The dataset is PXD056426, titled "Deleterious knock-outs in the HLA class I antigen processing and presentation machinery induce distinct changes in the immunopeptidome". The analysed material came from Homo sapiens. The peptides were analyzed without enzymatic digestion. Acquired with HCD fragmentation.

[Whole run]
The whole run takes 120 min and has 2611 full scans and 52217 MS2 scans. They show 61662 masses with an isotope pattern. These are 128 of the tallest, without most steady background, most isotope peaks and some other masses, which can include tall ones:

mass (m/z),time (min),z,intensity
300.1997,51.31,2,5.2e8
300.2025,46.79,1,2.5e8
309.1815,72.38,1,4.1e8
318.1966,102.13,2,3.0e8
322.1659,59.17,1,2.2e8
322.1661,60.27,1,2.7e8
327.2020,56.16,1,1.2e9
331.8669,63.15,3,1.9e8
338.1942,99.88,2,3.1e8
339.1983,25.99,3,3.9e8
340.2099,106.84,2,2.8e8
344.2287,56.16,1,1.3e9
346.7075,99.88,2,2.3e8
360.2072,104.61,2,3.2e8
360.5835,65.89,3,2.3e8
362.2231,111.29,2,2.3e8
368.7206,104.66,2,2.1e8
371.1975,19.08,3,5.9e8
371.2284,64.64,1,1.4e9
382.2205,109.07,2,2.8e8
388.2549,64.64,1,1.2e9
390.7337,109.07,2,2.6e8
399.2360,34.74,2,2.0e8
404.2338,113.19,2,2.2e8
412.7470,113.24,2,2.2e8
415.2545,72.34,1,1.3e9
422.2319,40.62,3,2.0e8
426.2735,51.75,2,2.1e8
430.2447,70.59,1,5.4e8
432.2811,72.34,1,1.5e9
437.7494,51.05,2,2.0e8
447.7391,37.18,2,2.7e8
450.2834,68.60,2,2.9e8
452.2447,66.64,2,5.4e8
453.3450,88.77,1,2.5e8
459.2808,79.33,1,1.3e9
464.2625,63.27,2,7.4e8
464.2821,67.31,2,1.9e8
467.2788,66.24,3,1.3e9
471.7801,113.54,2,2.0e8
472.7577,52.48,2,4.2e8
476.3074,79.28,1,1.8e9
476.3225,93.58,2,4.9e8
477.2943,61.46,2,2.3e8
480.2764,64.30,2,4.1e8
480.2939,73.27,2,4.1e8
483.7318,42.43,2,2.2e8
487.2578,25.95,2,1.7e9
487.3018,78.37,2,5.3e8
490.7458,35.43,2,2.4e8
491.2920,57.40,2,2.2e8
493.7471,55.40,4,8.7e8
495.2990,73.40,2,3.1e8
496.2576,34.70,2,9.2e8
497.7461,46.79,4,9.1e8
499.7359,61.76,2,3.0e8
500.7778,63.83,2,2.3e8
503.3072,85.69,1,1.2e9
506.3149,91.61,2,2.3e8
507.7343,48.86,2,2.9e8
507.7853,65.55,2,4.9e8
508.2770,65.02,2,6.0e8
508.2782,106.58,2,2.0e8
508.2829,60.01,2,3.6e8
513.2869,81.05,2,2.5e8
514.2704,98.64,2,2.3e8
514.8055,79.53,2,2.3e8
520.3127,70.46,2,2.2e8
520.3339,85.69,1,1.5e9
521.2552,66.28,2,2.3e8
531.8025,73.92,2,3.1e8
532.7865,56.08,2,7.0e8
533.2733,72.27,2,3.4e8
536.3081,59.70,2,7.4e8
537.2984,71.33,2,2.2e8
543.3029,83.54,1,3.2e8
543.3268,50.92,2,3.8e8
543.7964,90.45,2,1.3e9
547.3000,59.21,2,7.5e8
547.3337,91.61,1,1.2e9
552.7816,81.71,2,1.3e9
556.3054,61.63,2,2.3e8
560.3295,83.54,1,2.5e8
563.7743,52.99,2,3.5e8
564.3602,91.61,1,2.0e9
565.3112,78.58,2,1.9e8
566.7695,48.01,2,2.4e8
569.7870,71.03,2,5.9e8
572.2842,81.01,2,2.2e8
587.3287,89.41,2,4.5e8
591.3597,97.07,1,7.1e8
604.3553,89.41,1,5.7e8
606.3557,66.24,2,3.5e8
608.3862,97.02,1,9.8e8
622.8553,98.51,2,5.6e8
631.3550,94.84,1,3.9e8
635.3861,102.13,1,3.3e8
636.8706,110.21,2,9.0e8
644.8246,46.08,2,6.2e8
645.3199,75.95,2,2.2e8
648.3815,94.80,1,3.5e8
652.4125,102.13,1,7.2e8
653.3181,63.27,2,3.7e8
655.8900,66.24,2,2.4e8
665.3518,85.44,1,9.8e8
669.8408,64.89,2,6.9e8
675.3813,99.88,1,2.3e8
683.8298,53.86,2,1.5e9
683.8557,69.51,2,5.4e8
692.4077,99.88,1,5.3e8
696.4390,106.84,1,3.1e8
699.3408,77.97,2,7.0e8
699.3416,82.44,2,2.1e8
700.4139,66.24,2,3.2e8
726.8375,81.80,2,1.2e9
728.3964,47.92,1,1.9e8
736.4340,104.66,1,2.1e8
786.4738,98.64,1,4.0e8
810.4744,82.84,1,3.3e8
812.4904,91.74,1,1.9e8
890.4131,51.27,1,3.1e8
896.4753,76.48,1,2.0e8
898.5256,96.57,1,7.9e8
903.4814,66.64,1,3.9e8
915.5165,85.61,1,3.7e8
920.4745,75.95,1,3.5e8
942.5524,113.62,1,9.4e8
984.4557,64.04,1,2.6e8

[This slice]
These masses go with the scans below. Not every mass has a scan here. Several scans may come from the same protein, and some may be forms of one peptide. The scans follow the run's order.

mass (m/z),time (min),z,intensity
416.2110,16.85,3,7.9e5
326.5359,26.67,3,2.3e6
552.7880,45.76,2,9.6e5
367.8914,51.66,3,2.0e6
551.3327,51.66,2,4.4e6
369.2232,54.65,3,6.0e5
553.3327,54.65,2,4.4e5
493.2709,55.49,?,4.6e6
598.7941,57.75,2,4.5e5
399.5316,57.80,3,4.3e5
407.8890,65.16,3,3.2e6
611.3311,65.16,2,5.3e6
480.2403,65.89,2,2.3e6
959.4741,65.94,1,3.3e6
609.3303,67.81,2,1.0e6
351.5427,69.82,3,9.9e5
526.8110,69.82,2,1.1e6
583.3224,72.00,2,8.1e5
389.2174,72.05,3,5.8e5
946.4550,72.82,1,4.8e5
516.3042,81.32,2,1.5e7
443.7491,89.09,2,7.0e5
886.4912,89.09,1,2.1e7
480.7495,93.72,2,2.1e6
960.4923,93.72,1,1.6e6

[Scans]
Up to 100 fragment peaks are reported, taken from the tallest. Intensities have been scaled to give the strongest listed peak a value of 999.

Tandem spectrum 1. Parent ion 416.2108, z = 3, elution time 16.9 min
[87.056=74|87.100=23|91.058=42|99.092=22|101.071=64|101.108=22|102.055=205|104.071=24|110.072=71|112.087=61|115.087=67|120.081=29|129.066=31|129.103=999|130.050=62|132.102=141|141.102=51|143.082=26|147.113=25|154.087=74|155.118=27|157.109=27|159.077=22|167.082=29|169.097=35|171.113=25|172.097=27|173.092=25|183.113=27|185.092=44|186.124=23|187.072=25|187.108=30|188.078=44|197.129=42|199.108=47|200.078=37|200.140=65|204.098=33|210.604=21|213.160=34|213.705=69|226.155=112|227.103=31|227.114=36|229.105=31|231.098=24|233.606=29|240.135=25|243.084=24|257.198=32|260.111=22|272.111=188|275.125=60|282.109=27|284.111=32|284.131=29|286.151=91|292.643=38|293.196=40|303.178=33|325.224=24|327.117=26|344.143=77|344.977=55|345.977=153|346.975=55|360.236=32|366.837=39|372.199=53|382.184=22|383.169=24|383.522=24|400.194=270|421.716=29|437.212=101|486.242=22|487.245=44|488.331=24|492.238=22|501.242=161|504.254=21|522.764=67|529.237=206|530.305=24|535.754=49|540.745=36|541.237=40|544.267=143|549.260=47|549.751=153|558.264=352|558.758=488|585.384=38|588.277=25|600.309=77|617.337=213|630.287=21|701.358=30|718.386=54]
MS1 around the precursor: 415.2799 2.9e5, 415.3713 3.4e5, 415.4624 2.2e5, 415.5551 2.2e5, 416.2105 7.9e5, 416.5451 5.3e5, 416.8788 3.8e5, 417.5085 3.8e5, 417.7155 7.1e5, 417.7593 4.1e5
Peptide: RENETSRQNL
Conf.: 99%
Close rivals: n/a
From: Suppressor of tumorigenicity 7 protein-like (ST7L, Q8TDW4)
Fragment assignments: 87.056 imm(N), 101.071 imm(Q), 102.055 imm(E), 112.087 imm(R-NH3), 132.102 y1, 286.151 b2, 372.199 a3, 382.184 b3-H2O, 383.169 b3-NH3, 400.194 b3, 437.212 b7++, 486.242 int. SRQN, 492.238 b8-H2O++, 501.242 b8++, 529.237 b4, 530.305 y4, 549.260 b9-H2O++, 549.751 b9-NH3++, 558.264 b9++, 600.309 y5-NH3, 617.337 y5, 630.287 b5, 701.358 y6-NH3, 718.386 y6

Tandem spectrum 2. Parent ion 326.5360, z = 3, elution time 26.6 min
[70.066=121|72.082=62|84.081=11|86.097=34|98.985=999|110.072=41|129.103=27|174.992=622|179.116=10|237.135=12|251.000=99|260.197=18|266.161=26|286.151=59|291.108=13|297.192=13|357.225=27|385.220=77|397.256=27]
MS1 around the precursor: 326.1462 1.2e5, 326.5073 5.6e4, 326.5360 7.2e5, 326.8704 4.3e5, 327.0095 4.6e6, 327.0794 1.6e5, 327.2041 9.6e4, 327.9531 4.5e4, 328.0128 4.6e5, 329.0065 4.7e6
Peptide: VERPVKHL
Conf.: 90%
Close rivals: n/a
From: WD repeat-containing protein 93 (WDR93, Q6P2C0)
Fragment assignments: 70.066 imm(P), 72.082 imm(V), 84.081 imm(K-NH3), 86.097 imm(L/I), 110.072 imm(H), 297.192 y5++, 357.225 a3, 385.220 b3, 397.256 y3

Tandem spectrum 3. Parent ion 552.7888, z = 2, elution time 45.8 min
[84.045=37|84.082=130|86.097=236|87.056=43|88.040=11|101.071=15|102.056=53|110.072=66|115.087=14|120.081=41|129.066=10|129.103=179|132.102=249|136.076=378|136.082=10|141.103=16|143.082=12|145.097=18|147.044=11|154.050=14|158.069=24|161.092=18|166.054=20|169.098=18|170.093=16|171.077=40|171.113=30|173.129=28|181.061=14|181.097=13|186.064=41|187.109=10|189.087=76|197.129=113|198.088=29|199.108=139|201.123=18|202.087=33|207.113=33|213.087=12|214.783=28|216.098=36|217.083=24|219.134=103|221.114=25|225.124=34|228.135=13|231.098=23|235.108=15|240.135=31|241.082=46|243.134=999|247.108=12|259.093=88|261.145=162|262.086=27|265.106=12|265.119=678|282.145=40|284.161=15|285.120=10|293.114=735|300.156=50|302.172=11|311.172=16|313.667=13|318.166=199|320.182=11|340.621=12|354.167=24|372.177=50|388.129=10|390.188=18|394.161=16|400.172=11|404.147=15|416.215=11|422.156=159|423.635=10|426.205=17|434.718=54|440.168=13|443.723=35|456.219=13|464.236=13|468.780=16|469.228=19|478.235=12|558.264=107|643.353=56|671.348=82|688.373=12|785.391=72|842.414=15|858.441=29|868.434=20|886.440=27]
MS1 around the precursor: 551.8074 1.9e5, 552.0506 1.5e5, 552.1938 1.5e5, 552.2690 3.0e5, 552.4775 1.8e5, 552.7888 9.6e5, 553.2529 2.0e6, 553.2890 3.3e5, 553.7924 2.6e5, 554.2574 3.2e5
Peptide: RETGNINTSL
Conf.: 98%
Close rivals: n/a
From: Kinesin-like protein KIF20B (KIF20B, Q96Q89)
Fragment assignments: 84.045 imm(E-H2O), 86.097 imm(L/I), 87.056 imm(N), 102.056 imm(E), 132.102 y1, 201.123 y2-H2O, 219.134 y2, 302.172 y3-H2O, 320.182 y3, 416.215 y4-H2O, 434.718 b8-H2O++, 443.723 b8++, 478.235 b9-H2O++, 558.264 b5, 643.353 a6, 671.348 b6, 785.391 b7, 858.441 a8, 868.434 b8-H2O, 886.440 b8

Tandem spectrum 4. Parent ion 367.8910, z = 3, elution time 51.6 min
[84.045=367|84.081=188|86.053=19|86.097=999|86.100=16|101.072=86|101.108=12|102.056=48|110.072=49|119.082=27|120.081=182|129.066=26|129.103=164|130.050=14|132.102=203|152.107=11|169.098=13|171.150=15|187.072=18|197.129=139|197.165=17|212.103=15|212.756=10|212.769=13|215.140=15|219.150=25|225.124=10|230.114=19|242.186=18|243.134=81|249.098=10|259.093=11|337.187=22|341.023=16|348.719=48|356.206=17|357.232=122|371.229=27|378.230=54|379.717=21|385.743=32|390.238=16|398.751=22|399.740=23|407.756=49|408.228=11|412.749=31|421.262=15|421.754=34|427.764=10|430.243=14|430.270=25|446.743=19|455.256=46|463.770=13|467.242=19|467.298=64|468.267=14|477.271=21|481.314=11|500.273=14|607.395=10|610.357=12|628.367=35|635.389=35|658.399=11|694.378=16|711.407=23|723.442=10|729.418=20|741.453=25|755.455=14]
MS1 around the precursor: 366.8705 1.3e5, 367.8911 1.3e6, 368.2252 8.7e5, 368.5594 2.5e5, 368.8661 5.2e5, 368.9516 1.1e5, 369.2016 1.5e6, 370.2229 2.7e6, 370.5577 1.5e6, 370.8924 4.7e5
Peptide: KLKEEITQL
Conf.: 90%
Close rivals: KIKEEITQL (5%)
The I/L forms fit the peaks equally well.
From: Kinesin-like protein KIF20B (KIF20B, Q96Q89) (or a close relative)
Fragment assignments for the leading candidate: 84.045 imm(E-H2O), 84.081 imm(K-NH3), 86.097 imm(L/I), 101.072 imm(Q), 101.108 a1, 102.056 imm(E), 132.102 y1, 242.186 b2, 243.134 y2-NH3, 371.229 b6++, 412.749 b7-H2O++, 421.754 b7++, 477.271 b8-NH3++, 481.314 b4-H2O, 500.273 int. LKEE, 610.357 b5-H2O, 628.367 b5, 723.442 b6-H2O, 741.453 b6

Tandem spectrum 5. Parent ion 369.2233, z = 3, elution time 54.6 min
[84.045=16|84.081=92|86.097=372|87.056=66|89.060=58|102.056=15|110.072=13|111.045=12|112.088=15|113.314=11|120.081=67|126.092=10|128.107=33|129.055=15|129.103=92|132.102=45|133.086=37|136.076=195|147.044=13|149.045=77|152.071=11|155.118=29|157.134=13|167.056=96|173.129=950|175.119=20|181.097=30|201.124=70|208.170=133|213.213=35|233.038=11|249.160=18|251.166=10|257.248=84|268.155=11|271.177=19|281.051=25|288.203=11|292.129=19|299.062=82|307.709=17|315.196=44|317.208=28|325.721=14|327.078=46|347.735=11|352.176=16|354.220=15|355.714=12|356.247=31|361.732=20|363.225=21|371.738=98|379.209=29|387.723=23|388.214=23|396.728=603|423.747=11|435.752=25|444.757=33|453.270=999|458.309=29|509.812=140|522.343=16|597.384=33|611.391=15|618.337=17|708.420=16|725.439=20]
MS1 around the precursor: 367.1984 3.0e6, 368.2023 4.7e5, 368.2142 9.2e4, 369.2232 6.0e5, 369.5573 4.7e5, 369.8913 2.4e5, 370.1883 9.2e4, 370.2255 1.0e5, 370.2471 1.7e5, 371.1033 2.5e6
Peptide: SLYQRAVRL
Conf.: 99%
Close rivals: n/a
From: Fanconi-associated nuclease 1 (FAN1, Q9Y2M0)
Fragment assignments: 84.045 imm(Q-NH3), 86.097 imm(L/I), 112.088 imm(R-NH3), 132.102 y1, 136.076 imm(Y), 173.129 a2, 201.124 b2, 271.177 y2-NH3, 288.203 y2, 292.129 int. YQ, 307.709 y5++, 363.225 y6-NH3++, 371.738 y6++, 444.757 y7-NH3++, 453.270 y7++, 458.309 y4, 509.812 y8++, 597.384 y5-NH3, 725.439 y6-NH3

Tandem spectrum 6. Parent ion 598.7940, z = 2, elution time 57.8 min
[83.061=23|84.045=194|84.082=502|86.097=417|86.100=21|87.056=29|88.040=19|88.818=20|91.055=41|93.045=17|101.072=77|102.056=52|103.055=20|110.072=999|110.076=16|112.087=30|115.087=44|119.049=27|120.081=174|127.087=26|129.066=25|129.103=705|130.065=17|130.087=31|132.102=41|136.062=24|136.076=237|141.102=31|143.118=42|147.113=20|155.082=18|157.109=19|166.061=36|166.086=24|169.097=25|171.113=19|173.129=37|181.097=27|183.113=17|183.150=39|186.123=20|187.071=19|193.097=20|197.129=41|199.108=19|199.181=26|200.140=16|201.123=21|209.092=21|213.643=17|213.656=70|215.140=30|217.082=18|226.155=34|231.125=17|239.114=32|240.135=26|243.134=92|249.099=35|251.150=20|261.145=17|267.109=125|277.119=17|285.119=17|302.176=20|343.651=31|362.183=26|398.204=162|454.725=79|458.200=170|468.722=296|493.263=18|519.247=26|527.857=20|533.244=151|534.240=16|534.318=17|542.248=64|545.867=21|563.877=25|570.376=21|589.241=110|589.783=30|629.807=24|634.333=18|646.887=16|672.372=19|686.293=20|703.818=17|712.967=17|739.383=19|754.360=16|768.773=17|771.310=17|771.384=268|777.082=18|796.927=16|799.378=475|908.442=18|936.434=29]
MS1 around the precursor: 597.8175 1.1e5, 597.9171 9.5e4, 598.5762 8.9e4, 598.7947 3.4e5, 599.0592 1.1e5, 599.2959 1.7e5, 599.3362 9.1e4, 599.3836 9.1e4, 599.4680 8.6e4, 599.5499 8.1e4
Peptide: REGDMPIHEL
Conf.: 99%
Close rivals: n/a
From: Mesoderm induction early response protein 1 (MIER1, Q8N108)
Fragment assignments: 84.045 imm(E-H2O), 86.097 imm(L/I), 88.040 imm(D), 102.056 imm(E), 110.072 imm(H), 112.087 imm(R-NH3), 132.102 y1, 187.071 int. EG, 239.114 int. HE-CO, 243.134 y2-H2O, 249.099 int. HE-H2O, 251.150 int. IH, 261.145 y2, 267.109 int. HE, 343.651 b6++, 398.204 y3, 458.200 b4, 468.722 b8++, 533.244 b9++, 589.241 b5, 589.783 precursor-H2O++, 686.293 b6, 739.383 y6, 771.384 a7, 799.378 b7, 908.442 a8, 936.434 b8

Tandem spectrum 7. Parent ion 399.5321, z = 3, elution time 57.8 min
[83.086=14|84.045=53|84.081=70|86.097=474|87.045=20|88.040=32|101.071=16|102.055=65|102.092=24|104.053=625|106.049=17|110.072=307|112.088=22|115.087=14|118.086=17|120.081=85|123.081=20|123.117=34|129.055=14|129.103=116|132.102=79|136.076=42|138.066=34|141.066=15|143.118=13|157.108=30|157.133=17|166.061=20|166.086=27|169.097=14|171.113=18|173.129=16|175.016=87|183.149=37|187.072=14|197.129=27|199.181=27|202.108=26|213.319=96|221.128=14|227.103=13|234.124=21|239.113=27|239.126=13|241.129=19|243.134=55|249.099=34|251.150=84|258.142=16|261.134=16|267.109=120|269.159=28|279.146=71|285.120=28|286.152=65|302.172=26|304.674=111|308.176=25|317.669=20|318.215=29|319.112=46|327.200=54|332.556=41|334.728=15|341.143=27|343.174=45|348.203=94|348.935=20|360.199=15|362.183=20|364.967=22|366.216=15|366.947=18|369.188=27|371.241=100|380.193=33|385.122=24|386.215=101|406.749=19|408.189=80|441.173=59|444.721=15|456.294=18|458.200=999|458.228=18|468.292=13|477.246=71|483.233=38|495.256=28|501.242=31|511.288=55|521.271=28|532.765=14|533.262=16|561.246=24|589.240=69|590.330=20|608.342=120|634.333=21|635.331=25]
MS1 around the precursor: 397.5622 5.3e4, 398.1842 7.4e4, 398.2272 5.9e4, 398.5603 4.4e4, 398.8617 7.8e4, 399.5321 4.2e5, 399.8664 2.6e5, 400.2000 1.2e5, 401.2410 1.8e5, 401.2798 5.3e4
The same neutral mass as scan 6, at another charge and at about the same time. Shared peaks include that scan's b4, b5 and y1.
Peptide: REGDMPIHEL
Conf.: 99%
Close rivals: n/a
From: Mesoderm induction early response protein 1 (MIER1, Q8N108)
Fragment assignments: 84.045 imm(E-H2O), 86.097 imm(L/I), 88.040 imm(D), 102.055 imm(E), 104.053 imm(M), 110.072 imm(H), 112.088 imm(R-NH3), 132.102 y1, 187.072 int. EG, 239.113 int. HE-CO, 243.134 y2-H2O, 249.099 int. HE-H2O, 251.150 int. IH, 267.109 int. HE, 286.152 b2, 304.674 y5++, 343.174 b3, 348.203 int. PIH, 380.193 y3-H2O, 441.173 b4-NH3, 458.200 b4, 477.246 int. PIHE, 511.288 y4, 561.246 a5, 589.240 b5, 590.330 y5-H2O, 608.342 y5

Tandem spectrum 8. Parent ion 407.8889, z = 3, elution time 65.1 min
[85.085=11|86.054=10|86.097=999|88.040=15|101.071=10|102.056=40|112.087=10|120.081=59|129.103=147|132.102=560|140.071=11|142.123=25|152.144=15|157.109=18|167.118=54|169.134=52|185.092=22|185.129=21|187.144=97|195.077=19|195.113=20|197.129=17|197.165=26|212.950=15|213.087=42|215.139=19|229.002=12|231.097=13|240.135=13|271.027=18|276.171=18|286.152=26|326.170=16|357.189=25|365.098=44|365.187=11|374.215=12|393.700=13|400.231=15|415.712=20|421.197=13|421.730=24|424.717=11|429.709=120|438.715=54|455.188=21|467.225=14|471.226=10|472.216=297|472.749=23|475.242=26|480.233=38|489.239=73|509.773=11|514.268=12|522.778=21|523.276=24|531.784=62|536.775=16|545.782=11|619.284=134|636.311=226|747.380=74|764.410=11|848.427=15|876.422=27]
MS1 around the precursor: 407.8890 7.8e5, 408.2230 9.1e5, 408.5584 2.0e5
Peptide: READFKETLL
Conf.: 99%
Close rivals: n/a
From: Kinesin-like protein KIF20B (KIF20B, Q96Q89)
Fragment assignments: 86.097 imm(L/I), 88.040 imm(D), 102.056 imm(E), 112.087 imm(R-NH3), 120.081 imm(F), 132.102 y1, 187.144 int. TL-CO, 197.129 int. TL-H2O, 213.087 int. ET-H2O, 215.139 int. TL, 231.097 int. ET, 276.171 int. FK, 286.152 b2, 357.189 b3, 365.187 b6-H2O++, 429.709 b7-H2O++, 438.715 b7++, 455.188 b4-NH3, 472.216 b4, 480.233 b8-H2O++, 489.239 b8++, 536.775 b9-H2O++, 545.782 b9++, 619.284 b5, 747.380 b6, 848.427 a7, 876.422 b7

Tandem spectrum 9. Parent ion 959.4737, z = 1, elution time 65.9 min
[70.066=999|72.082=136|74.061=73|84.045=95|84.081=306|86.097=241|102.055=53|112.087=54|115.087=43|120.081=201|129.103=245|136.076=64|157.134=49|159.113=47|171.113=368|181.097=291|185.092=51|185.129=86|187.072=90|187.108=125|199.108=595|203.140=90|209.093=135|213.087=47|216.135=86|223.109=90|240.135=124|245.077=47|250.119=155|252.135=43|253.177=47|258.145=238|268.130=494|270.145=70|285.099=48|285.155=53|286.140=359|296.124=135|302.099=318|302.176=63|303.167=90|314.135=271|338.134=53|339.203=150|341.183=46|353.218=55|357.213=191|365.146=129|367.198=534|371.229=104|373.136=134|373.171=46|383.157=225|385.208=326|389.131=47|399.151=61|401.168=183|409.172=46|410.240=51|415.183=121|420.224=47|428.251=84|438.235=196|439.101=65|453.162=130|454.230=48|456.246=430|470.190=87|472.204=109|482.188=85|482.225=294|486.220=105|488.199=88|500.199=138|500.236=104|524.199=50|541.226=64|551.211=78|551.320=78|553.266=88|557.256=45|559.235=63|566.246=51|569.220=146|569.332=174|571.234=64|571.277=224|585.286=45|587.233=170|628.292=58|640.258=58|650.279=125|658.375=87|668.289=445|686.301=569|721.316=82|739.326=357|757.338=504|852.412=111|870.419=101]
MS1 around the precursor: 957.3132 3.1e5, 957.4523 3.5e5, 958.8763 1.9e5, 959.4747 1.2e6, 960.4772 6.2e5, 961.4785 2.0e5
Peptide: GEDPTSVAIA
Conf.: 95%
Close rivals: n/a
From: Upstream stimulatory factor 1 (USF1, P22415)
Fragment assignments: 70.066 imm(P), 72.082 imm(V), 74.061 imm(T), 84.045 imm(E-H2O), 86.097 imm(L/I), 102.055 imm(E), 185.129 y2-H2O, 187.072 b2, 203.140 y2, 240.135 int. SVA-H2O, 258.145 int. SVA, 268.130 int. PTS-H2O, 286.140 int. PTS, 296.124 int. DPT-H2O, 302.099 b3, 314.135 int. DPT, 371.229 int. SVAI, 385.208 int. PTSV, 399.151 b4, 401.168 int. DPTS, 456.246 int. PTSVA, 472.204 a5, 482.188 b5-H2O, 500.199 b5, 559.235 a6, 569.220 b6-H2O, 569.332 int. PTSVAI, 587.233 b6, 658.375 y7, 668.289 b7-H2O, 686.301 b7, 739.326 b8-H2O, 757.338 b8, 852.412 b9-H2O, 870.419 b9

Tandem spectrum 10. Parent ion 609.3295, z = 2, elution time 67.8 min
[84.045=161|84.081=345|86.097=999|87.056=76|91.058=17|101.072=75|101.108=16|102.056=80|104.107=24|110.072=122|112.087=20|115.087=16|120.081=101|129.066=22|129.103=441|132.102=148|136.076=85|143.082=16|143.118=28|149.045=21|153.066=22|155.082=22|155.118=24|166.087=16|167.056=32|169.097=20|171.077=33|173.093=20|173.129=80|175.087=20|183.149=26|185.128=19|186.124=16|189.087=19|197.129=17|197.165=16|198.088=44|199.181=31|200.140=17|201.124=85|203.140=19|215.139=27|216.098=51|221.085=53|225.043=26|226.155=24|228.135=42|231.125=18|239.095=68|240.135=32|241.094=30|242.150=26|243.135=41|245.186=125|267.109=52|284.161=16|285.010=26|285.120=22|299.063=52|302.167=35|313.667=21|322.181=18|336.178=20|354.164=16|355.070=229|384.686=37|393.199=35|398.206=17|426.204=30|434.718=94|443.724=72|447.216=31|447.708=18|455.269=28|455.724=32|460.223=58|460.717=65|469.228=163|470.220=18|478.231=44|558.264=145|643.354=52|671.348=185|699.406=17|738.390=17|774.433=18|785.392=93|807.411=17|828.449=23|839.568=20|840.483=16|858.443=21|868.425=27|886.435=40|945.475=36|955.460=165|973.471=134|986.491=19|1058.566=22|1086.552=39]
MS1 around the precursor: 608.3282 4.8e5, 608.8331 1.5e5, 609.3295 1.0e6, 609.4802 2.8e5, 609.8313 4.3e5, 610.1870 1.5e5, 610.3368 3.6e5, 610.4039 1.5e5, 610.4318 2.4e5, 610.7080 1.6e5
Relative to scan 3, the neutral mass is about 113.08 Da heavier. Shared peaks include that scan's b5, b6, b7, b8, b8++ and y1.
Peptide: RETGNINTSLL
Conf.: 99%
Close rivals: n/a
From: Kinesin-like protein KIF20B (KIF20B, Q96Q89)
Fragment assignments: 84.045 imm(E-H2O), 86.097 imm(L/I), 87.056 imm(N), 102.056 imm(E), 112.087 imm(R-NH3), 132.102 y1, 245.186 y2, 336.178 b6++, 384.686 b7-NH3++, 393.199 b7++, 434.718 b8-H2O++, 443.724 b8++, 478.231 b9-H2O++, 558.264 b5, 643.354 a6, 671.348 b6, 774.433 y7, 785.392 b7, 858.443 a8, 868.425 b8-H2O, 886.435 b8, 945.475 a9, 955.460 b9-H2O, 973.471 b9, 1058.566 a10, 1086.552 b10

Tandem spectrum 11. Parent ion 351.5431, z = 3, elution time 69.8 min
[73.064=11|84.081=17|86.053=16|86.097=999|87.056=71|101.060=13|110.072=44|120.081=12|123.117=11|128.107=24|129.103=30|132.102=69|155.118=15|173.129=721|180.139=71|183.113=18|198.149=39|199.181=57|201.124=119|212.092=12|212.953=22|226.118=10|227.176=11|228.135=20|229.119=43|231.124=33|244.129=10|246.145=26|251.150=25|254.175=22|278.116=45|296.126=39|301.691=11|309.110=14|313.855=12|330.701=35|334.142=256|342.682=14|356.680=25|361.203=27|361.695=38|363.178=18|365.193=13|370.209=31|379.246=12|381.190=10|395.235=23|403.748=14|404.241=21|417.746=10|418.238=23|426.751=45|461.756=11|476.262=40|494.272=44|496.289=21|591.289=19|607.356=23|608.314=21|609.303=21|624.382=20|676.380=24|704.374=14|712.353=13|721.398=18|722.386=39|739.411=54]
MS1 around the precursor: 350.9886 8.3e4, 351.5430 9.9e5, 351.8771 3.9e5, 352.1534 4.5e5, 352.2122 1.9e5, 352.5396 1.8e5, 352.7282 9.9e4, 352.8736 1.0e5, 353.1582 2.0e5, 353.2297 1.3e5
Peptide: SLIDKHLNL
Conf.: 99%
Close rivals: n/a
From: Rho GTPase-activating protein 10 (ARHGAP10, A1A4S6)
Fragment assignments: 84.081 imm(K-NH3), 86.097 imm(L/I), 87.056 imm(N), 110.072 imm(H), 132.102 y1, 173.129 a2, 183.113 b2-H2O, 199.181 int. LI-CO, 201.124 b2, 227.176 int. LI, 228.135 y2-H2O, 229.119 y2-NH3, 244.129 int. DK, 246.145 y2, 251.150 int. HL, 361.203 y6-H2O++, 361.695 y6-NH3++, 365.193 int. HLN, 370.209 y6++, 379.246 int. KHL, 381.190 int. DKH, 395.235 b7-H2O++, 404.241 b7++, 417.746 y7-H2O++, 418.238 y7-NH3++, 426.751 y7++, 494.272 int. IDKH, 496.289 y4, 607.356 y5-NH3, 624.382 y5, 676.380 b6-H2O, 721.398 y6-H2O, 722.386 y6-NH3, 739.411 y6

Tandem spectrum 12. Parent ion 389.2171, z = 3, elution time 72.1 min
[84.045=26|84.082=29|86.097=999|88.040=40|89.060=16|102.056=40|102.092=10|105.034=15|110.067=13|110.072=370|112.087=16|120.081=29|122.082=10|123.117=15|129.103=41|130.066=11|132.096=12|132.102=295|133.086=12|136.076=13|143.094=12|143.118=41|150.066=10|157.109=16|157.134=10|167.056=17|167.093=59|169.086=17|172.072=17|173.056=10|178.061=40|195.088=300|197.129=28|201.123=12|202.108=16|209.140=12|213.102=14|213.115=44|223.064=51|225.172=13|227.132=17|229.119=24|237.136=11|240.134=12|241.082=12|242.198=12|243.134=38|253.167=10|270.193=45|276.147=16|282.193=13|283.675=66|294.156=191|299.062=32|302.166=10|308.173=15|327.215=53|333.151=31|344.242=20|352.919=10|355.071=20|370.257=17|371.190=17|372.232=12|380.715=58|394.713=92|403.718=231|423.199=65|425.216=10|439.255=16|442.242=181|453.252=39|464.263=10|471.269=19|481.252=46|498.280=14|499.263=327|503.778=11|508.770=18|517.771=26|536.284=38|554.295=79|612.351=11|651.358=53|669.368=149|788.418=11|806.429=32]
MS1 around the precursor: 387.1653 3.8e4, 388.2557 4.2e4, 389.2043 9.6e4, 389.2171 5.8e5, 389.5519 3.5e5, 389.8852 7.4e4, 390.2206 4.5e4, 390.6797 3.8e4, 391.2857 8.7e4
Peptide: RLGDGLGHVEL
Conf.: 99%
Close rivals: n/a
From: Contactin-associated protein 1 (CNTNAP1, P78357)
Fragment assignments: 84.045 imm(E-H2O), 86.097 imm(L/I), 88.040 imm(D), 102.056 imm(E), 110.072 imm(H), 112.087 imm(R-NH3), 132.102 y1, 167.093 int. GH-CO, 173.056 int. GD, 195.088 int. GH, 201.123 int. VE-CO, 209.140 int. HV-CO, 229.119 int. VE, 237.136 int. HV, 240.134 y4-H2O++, 242.198 a2, 243.134 y2-H2O, 253.167 b2-NH3, 270.193 b2, 294.156 int. GHV, 308.173 int. LGH, 327.215 b3, 394.713 b8-H2O++, 403.718 b8++, 423.199 int. GHVE, 425.216 b4-NH3, 442.242 b4, 453.252 b9++, 471.269 a5, 481.252 b5-H2O, 499.263 b5, 508.770 b10-H2O++, 517.771 b10++, 536.284 y5-H2O, 554.295 y5, 612.351 b6, 651.358 b7-H2O, 669.368 b7, 788.418 b8-H2O, 806.429 b8

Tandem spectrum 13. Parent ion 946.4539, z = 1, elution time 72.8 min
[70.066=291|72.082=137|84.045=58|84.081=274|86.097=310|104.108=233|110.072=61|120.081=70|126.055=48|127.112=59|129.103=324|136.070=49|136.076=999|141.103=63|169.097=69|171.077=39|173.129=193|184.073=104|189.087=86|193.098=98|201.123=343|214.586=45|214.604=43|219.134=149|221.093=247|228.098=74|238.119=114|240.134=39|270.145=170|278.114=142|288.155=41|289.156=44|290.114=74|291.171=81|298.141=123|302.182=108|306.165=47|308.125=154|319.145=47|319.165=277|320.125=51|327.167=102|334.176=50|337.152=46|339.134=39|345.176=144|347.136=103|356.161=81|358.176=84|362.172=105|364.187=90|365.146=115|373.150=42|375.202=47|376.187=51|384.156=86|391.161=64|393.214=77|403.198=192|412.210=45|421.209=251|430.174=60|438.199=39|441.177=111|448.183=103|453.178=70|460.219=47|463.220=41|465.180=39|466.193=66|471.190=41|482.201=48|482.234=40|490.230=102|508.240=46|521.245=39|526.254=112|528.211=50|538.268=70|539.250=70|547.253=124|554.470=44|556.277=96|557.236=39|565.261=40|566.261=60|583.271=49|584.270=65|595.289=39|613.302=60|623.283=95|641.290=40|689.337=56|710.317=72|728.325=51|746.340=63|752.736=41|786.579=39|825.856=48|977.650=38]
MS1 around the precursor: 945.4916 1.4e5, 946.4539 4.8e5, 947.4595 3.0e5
Peptide: SLYGYGSTV
Conf.: 99%
Close rivals: n/a
From: Mesoderm induction early response protein 1 (MIER1, Q8N108)
Fragment assignments: 72.082 imm(V), 86.097 imm(L/I), 136.076 imm(Y), 173.129 a2, 201.123 b2, 219.134 y2, 278.114 int. GYG, 288.155 y3-H2O, 290.114 int. YGS-H2O, 306.165 y3, 308.125 int. YGS, 334.176 int. LYG, 345.176 y4-H2O, 364.187 b3, 365.146 int. GYGS, 384.156 int. YGY, 393.214 a4, 403.198 b4-H2O, 421.209 b4, 441.177 int. YGYG, 508.240 y5-H2O, 526.254 y5, 556.277 a5, 565.261 y6-H2O, 566.261 b5-H2O, 583.271 y6, 584.270 b5, 613.302 a6, 623.283 b6-H2O, 641.290 b6, 710.317 b7-H2O, 728.325 b7, 746.340 y7

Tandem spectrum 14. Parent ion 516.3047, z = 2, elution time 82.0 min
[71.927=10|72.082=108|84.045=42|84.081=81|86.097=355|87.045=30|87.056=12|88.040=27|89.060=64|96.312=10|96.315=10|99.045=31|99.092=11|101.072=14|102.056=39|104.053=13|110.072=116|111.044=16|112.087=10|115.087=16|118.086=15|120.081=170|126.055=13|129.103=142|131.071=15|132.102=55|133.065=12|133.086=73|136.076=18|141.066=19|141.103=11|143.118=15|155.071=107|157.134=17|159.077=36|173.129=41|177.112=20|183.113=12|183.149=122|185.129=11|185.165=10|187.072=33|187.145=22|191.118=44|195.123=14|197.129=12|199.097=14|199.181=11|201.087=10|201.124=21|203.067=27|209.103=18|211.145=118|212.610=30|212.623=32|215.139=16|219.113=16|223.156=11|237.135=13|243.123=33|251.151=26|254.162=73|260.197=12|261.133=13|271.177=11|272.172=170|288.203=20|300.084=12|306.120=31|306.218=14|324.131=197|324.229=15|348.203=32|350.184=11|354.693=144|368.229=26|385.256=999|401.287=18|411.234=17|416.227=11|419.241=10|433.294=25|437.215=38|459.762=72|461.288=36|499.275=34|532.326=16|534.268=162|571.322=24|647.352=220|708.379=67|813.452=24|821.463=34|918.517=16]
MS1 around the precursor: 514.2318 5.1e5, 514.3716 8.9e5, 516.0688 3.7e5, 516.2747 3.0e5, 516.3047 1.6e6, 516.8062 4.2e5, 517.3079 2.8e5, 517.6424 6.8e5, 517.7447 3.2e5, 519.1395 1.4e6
Peptide: IPIHADPRL
Conf.: 99%
Close rivals: n/a
From: DNA-directed RNA polymerases I and III subunit RPAC1 (POLR1C, O15160)
Fragment assignments: 86.097 imm(L/I), 88.040 imm(D), 110.072 imm(H), 112.087 imm(R-NH3), 132.102 y1, 159.077 int. AD-CO, 183.149 a2, 187.072 int. AD, 209.103 int. HA, 211.145 b2, 223.156 int. IH-CO, 251.151 int. IH, 254.162 int. PR, 271.177 y2-NH3, 288.203 y2, 306.218 b3-H2O, 324.131 int. HAD, 324.229 b3, 348.203 int. PIH, 354.693 y6++, 368.229 y3-NH3, 385.256 y3, 411.234 y7++, 419.241 int. PIHA, 433.294 a4, 437.215 int. IHAD, 459.762 y8++, 461.288 b4, 532.326 b5, 534.268 int. PIHAD, 571.322 y5, 647.352 b6, 708.379 y6, 821.463 y7, 918.517 y8

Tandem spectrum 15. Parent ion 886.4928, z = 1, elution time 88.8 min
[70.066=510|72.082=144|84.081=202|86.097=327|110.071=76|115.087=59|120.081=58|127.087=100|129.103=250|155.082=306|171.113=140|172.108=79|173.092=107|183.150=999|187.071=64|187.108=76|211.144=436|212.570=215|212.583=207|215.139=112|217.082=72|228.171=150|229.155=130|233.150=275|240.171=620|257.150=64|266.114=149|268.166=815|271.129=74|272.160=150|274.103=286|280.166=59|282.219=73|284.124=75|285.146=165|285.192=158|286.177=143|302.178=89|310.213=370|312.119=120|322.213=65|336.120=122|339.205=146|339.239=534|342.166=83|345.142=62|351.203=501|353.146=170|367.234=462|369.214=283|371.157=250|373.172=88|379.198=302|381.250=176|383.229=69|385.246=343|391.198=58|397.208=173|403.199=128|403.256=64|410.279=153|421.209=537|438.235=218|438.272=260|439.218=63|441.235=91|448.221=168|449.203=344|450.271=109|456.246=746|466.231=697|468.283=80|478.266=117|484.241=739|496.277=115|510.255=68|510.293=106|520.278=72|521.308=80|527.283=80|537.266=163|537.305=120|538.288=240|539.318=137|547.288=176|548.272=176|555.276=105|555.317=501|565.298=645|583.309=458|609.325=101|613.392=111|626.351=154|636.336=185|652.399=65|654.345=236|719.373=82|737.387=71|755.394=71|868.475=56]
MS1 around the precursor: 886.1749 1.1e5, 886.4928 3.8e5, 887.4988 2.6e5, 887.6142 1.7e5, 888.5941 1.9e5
Peptide: SEGPIVATL
Conf.: 99%
Close rivals: n/a
From: WD repeat-containing protein 62 (WDR62, O43379)
Fragment assignments: 70.066 imm(P), 72.082 imm(V), 86.097 imm(L/I), 215.139 y2-H2O, 217.082 b2, 233.150 y2, 266.114 int. EGP-H2O, 268.166 int. GPI, 272.160 int. VAT, 274.103 b3, 284.124 int. EGP, 286.177 y3-H2O, 310.213 int. PIV, 353.146 b4-H2O, 367.234 int. GPIV, 371.157 b4, 381.250 int. PIVA, 385.246 y4-H2O, 397.208 int. EGPI, 403.256 y4, 456.246 a5, 466.231 b5-H2O, 484.241 b5, 555.317 a6, 565.298 b6-H2O, 583.309 b6, 613.392 y6, 626.351 a7, 636.336 b7-H2O, 652.399 y7-H2O, 654.345 b7, 737.387 b8-H2O, 755.394 b8, 868.475 precursor-H2O

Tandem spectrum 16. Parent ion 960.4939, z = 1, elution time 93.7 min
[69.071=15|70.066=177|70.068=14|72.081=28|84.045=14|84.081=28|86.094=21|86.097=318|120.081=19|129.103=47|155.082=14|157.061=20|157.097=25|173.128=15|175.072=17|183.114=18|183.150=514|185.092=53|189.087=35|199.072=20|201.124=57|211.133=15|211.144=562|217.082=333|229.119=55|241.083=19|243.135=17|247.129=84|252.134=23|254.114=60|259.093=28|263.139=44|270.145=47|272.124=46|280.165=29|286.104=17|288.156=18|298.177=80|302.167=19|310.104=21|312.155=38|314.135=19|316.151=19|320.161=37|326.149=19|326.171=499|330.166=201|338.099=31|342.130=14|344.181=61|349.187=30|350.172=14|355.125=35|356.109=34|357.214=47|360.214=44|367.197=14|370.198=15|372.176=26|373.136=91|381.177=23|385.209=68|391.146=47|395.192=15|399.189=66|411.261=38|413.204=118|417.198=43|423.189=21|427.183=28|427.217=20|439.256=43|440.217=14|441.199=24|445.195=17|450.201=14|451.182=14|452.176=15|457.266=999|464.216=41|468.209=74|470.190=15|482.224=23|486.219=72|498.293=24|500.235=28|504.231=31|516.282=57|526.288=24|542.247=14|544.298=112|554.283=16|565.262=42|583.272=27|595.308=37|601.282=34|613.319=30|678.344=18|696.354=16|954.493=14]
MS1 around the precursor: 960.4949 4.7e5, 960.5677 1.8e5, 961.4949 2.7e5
Peptide: SEISSPIDI
Conf.: 99%
Close rivals: n/a
From: Kinesin-like protein KIF20B (KIF20B, Q96Q89)
Fragment assignments: 70.066 imm(P), 84.045 imm(E-H2O), 86.097 imm(L/I), 157.061 int. SS-H2O, 157.097 int. SP-CO, 173.128 int. IS-CO, 175.072 int. SS, 183.114 int. IS-H2O, 183.150 int. PI-CO, 185.092 int. SP, 189.087 a2, 201.124 int. IS, 211.144 int. PI, 217.082 b2, 229.119 y2-H2O, 243.135 int. EI, 247.129 y2, 254.114 int. SSP-H2O, 270.145 int. ISS-H2O, 272.124 int. SSP, 280.165 int. SPI-H2O, 288.156 int. ISS, 298.177 int. SPI, 326.171 int. PID, 330.166 b3, 360.214 y3, 385.209 int. ISSP, 399.189 b4-H2O, 413.204 int. SPID, 417.198 b4, 439.256 y4-H2O, 457.266 y4, 486.219 b5-H2O, 504.231 b5, 526.288 y5-H2O, 544.298 y5, 583.272 b6-H2O, 601.282 b6, 613.319 y6-H2O, 696.354 b7-H2O

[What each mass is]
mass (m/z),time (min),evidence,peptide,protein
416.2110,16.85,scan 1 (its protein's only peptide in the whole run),RENETSRQNL,ST7L (rests on one peptide)
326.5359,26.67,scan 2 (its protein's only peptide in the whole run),VERPVKHL,WDR93 (rests on one peptide)
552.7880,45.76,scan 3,RETGNINTSL,KIF20B
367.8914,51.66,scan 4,KLKEEITQL,KIF20B (or a close relative)
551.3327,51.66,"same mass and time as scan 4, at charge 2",KLKEEITQL,KIF20B (or a close relative)
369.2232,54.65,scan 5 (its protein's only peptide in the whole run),SLYQRAVRL,FAN1 (rests on one peptide)
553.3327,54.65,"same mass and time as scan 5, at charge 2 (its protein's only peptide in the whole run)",SLYQRAVRL,FAN1 (rests on one peptide)
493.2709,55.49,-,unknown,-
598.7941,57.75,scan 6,REGDMPIHEL,MIER1
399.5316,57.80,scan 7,REGDMPIHEL,MIER1
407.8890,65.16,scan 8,READFKETLL,KIF20B
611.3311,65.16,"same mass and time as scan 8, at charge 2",READFKETLL,KIF20B
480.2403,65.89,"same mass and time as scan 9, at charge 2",GEDPTSVAIA,USF1
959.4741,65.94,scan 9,GEDPTSVAIA,USF1
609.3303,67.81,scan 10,RETGNINTSLL,KIF20B
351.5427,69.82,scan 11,SLIDKHLNL,ARHGAP10
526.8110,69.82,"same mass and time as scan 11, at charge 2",SLIDKHLNL,ARHGAP10
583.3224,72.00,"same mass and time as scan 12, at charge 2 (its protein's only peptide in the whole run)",RLGDGLGHVEL,CNTNAP1 (rests on one peptide)
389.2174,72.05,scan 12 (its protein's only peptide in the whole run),RLGDGLGHVEL,CNTNAP1 (rests on one peptide)
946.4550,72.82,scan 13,SLYGYGSTV,MIER1
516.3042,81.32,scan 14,IPIHADPRL,POLR1C
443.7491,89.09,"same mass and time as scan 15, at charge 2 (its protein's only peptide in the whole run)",SEGPIVATL,WDR62 (rests on one peptide)
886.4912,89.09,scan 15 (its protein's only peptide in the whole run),SEGPIVATL,WDR62 (rests on one peptide)
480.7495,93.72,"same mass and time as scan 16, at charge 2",SEISSPIDI,KIF20B
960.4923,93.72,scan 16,SEISSPIDI,KIF20B

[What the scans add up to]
- Scans 3, 4, 8, 10 and 16: 5 peptides of Kinesin-like protein KIF20B (KIF20B, Q96Q89). These scans cover residues 398-408, 616-625, 1224-1232 and 1783-1791 of its 1820 residues. 1 of the peptides could also come from a close relative.
- Scans 6, 7 and 13: 2 peptides of Mesoderm induction early response protein 1 (MIER1, Q8N108). These scans cover residues 60-69 and 71-79 of its 512 residues.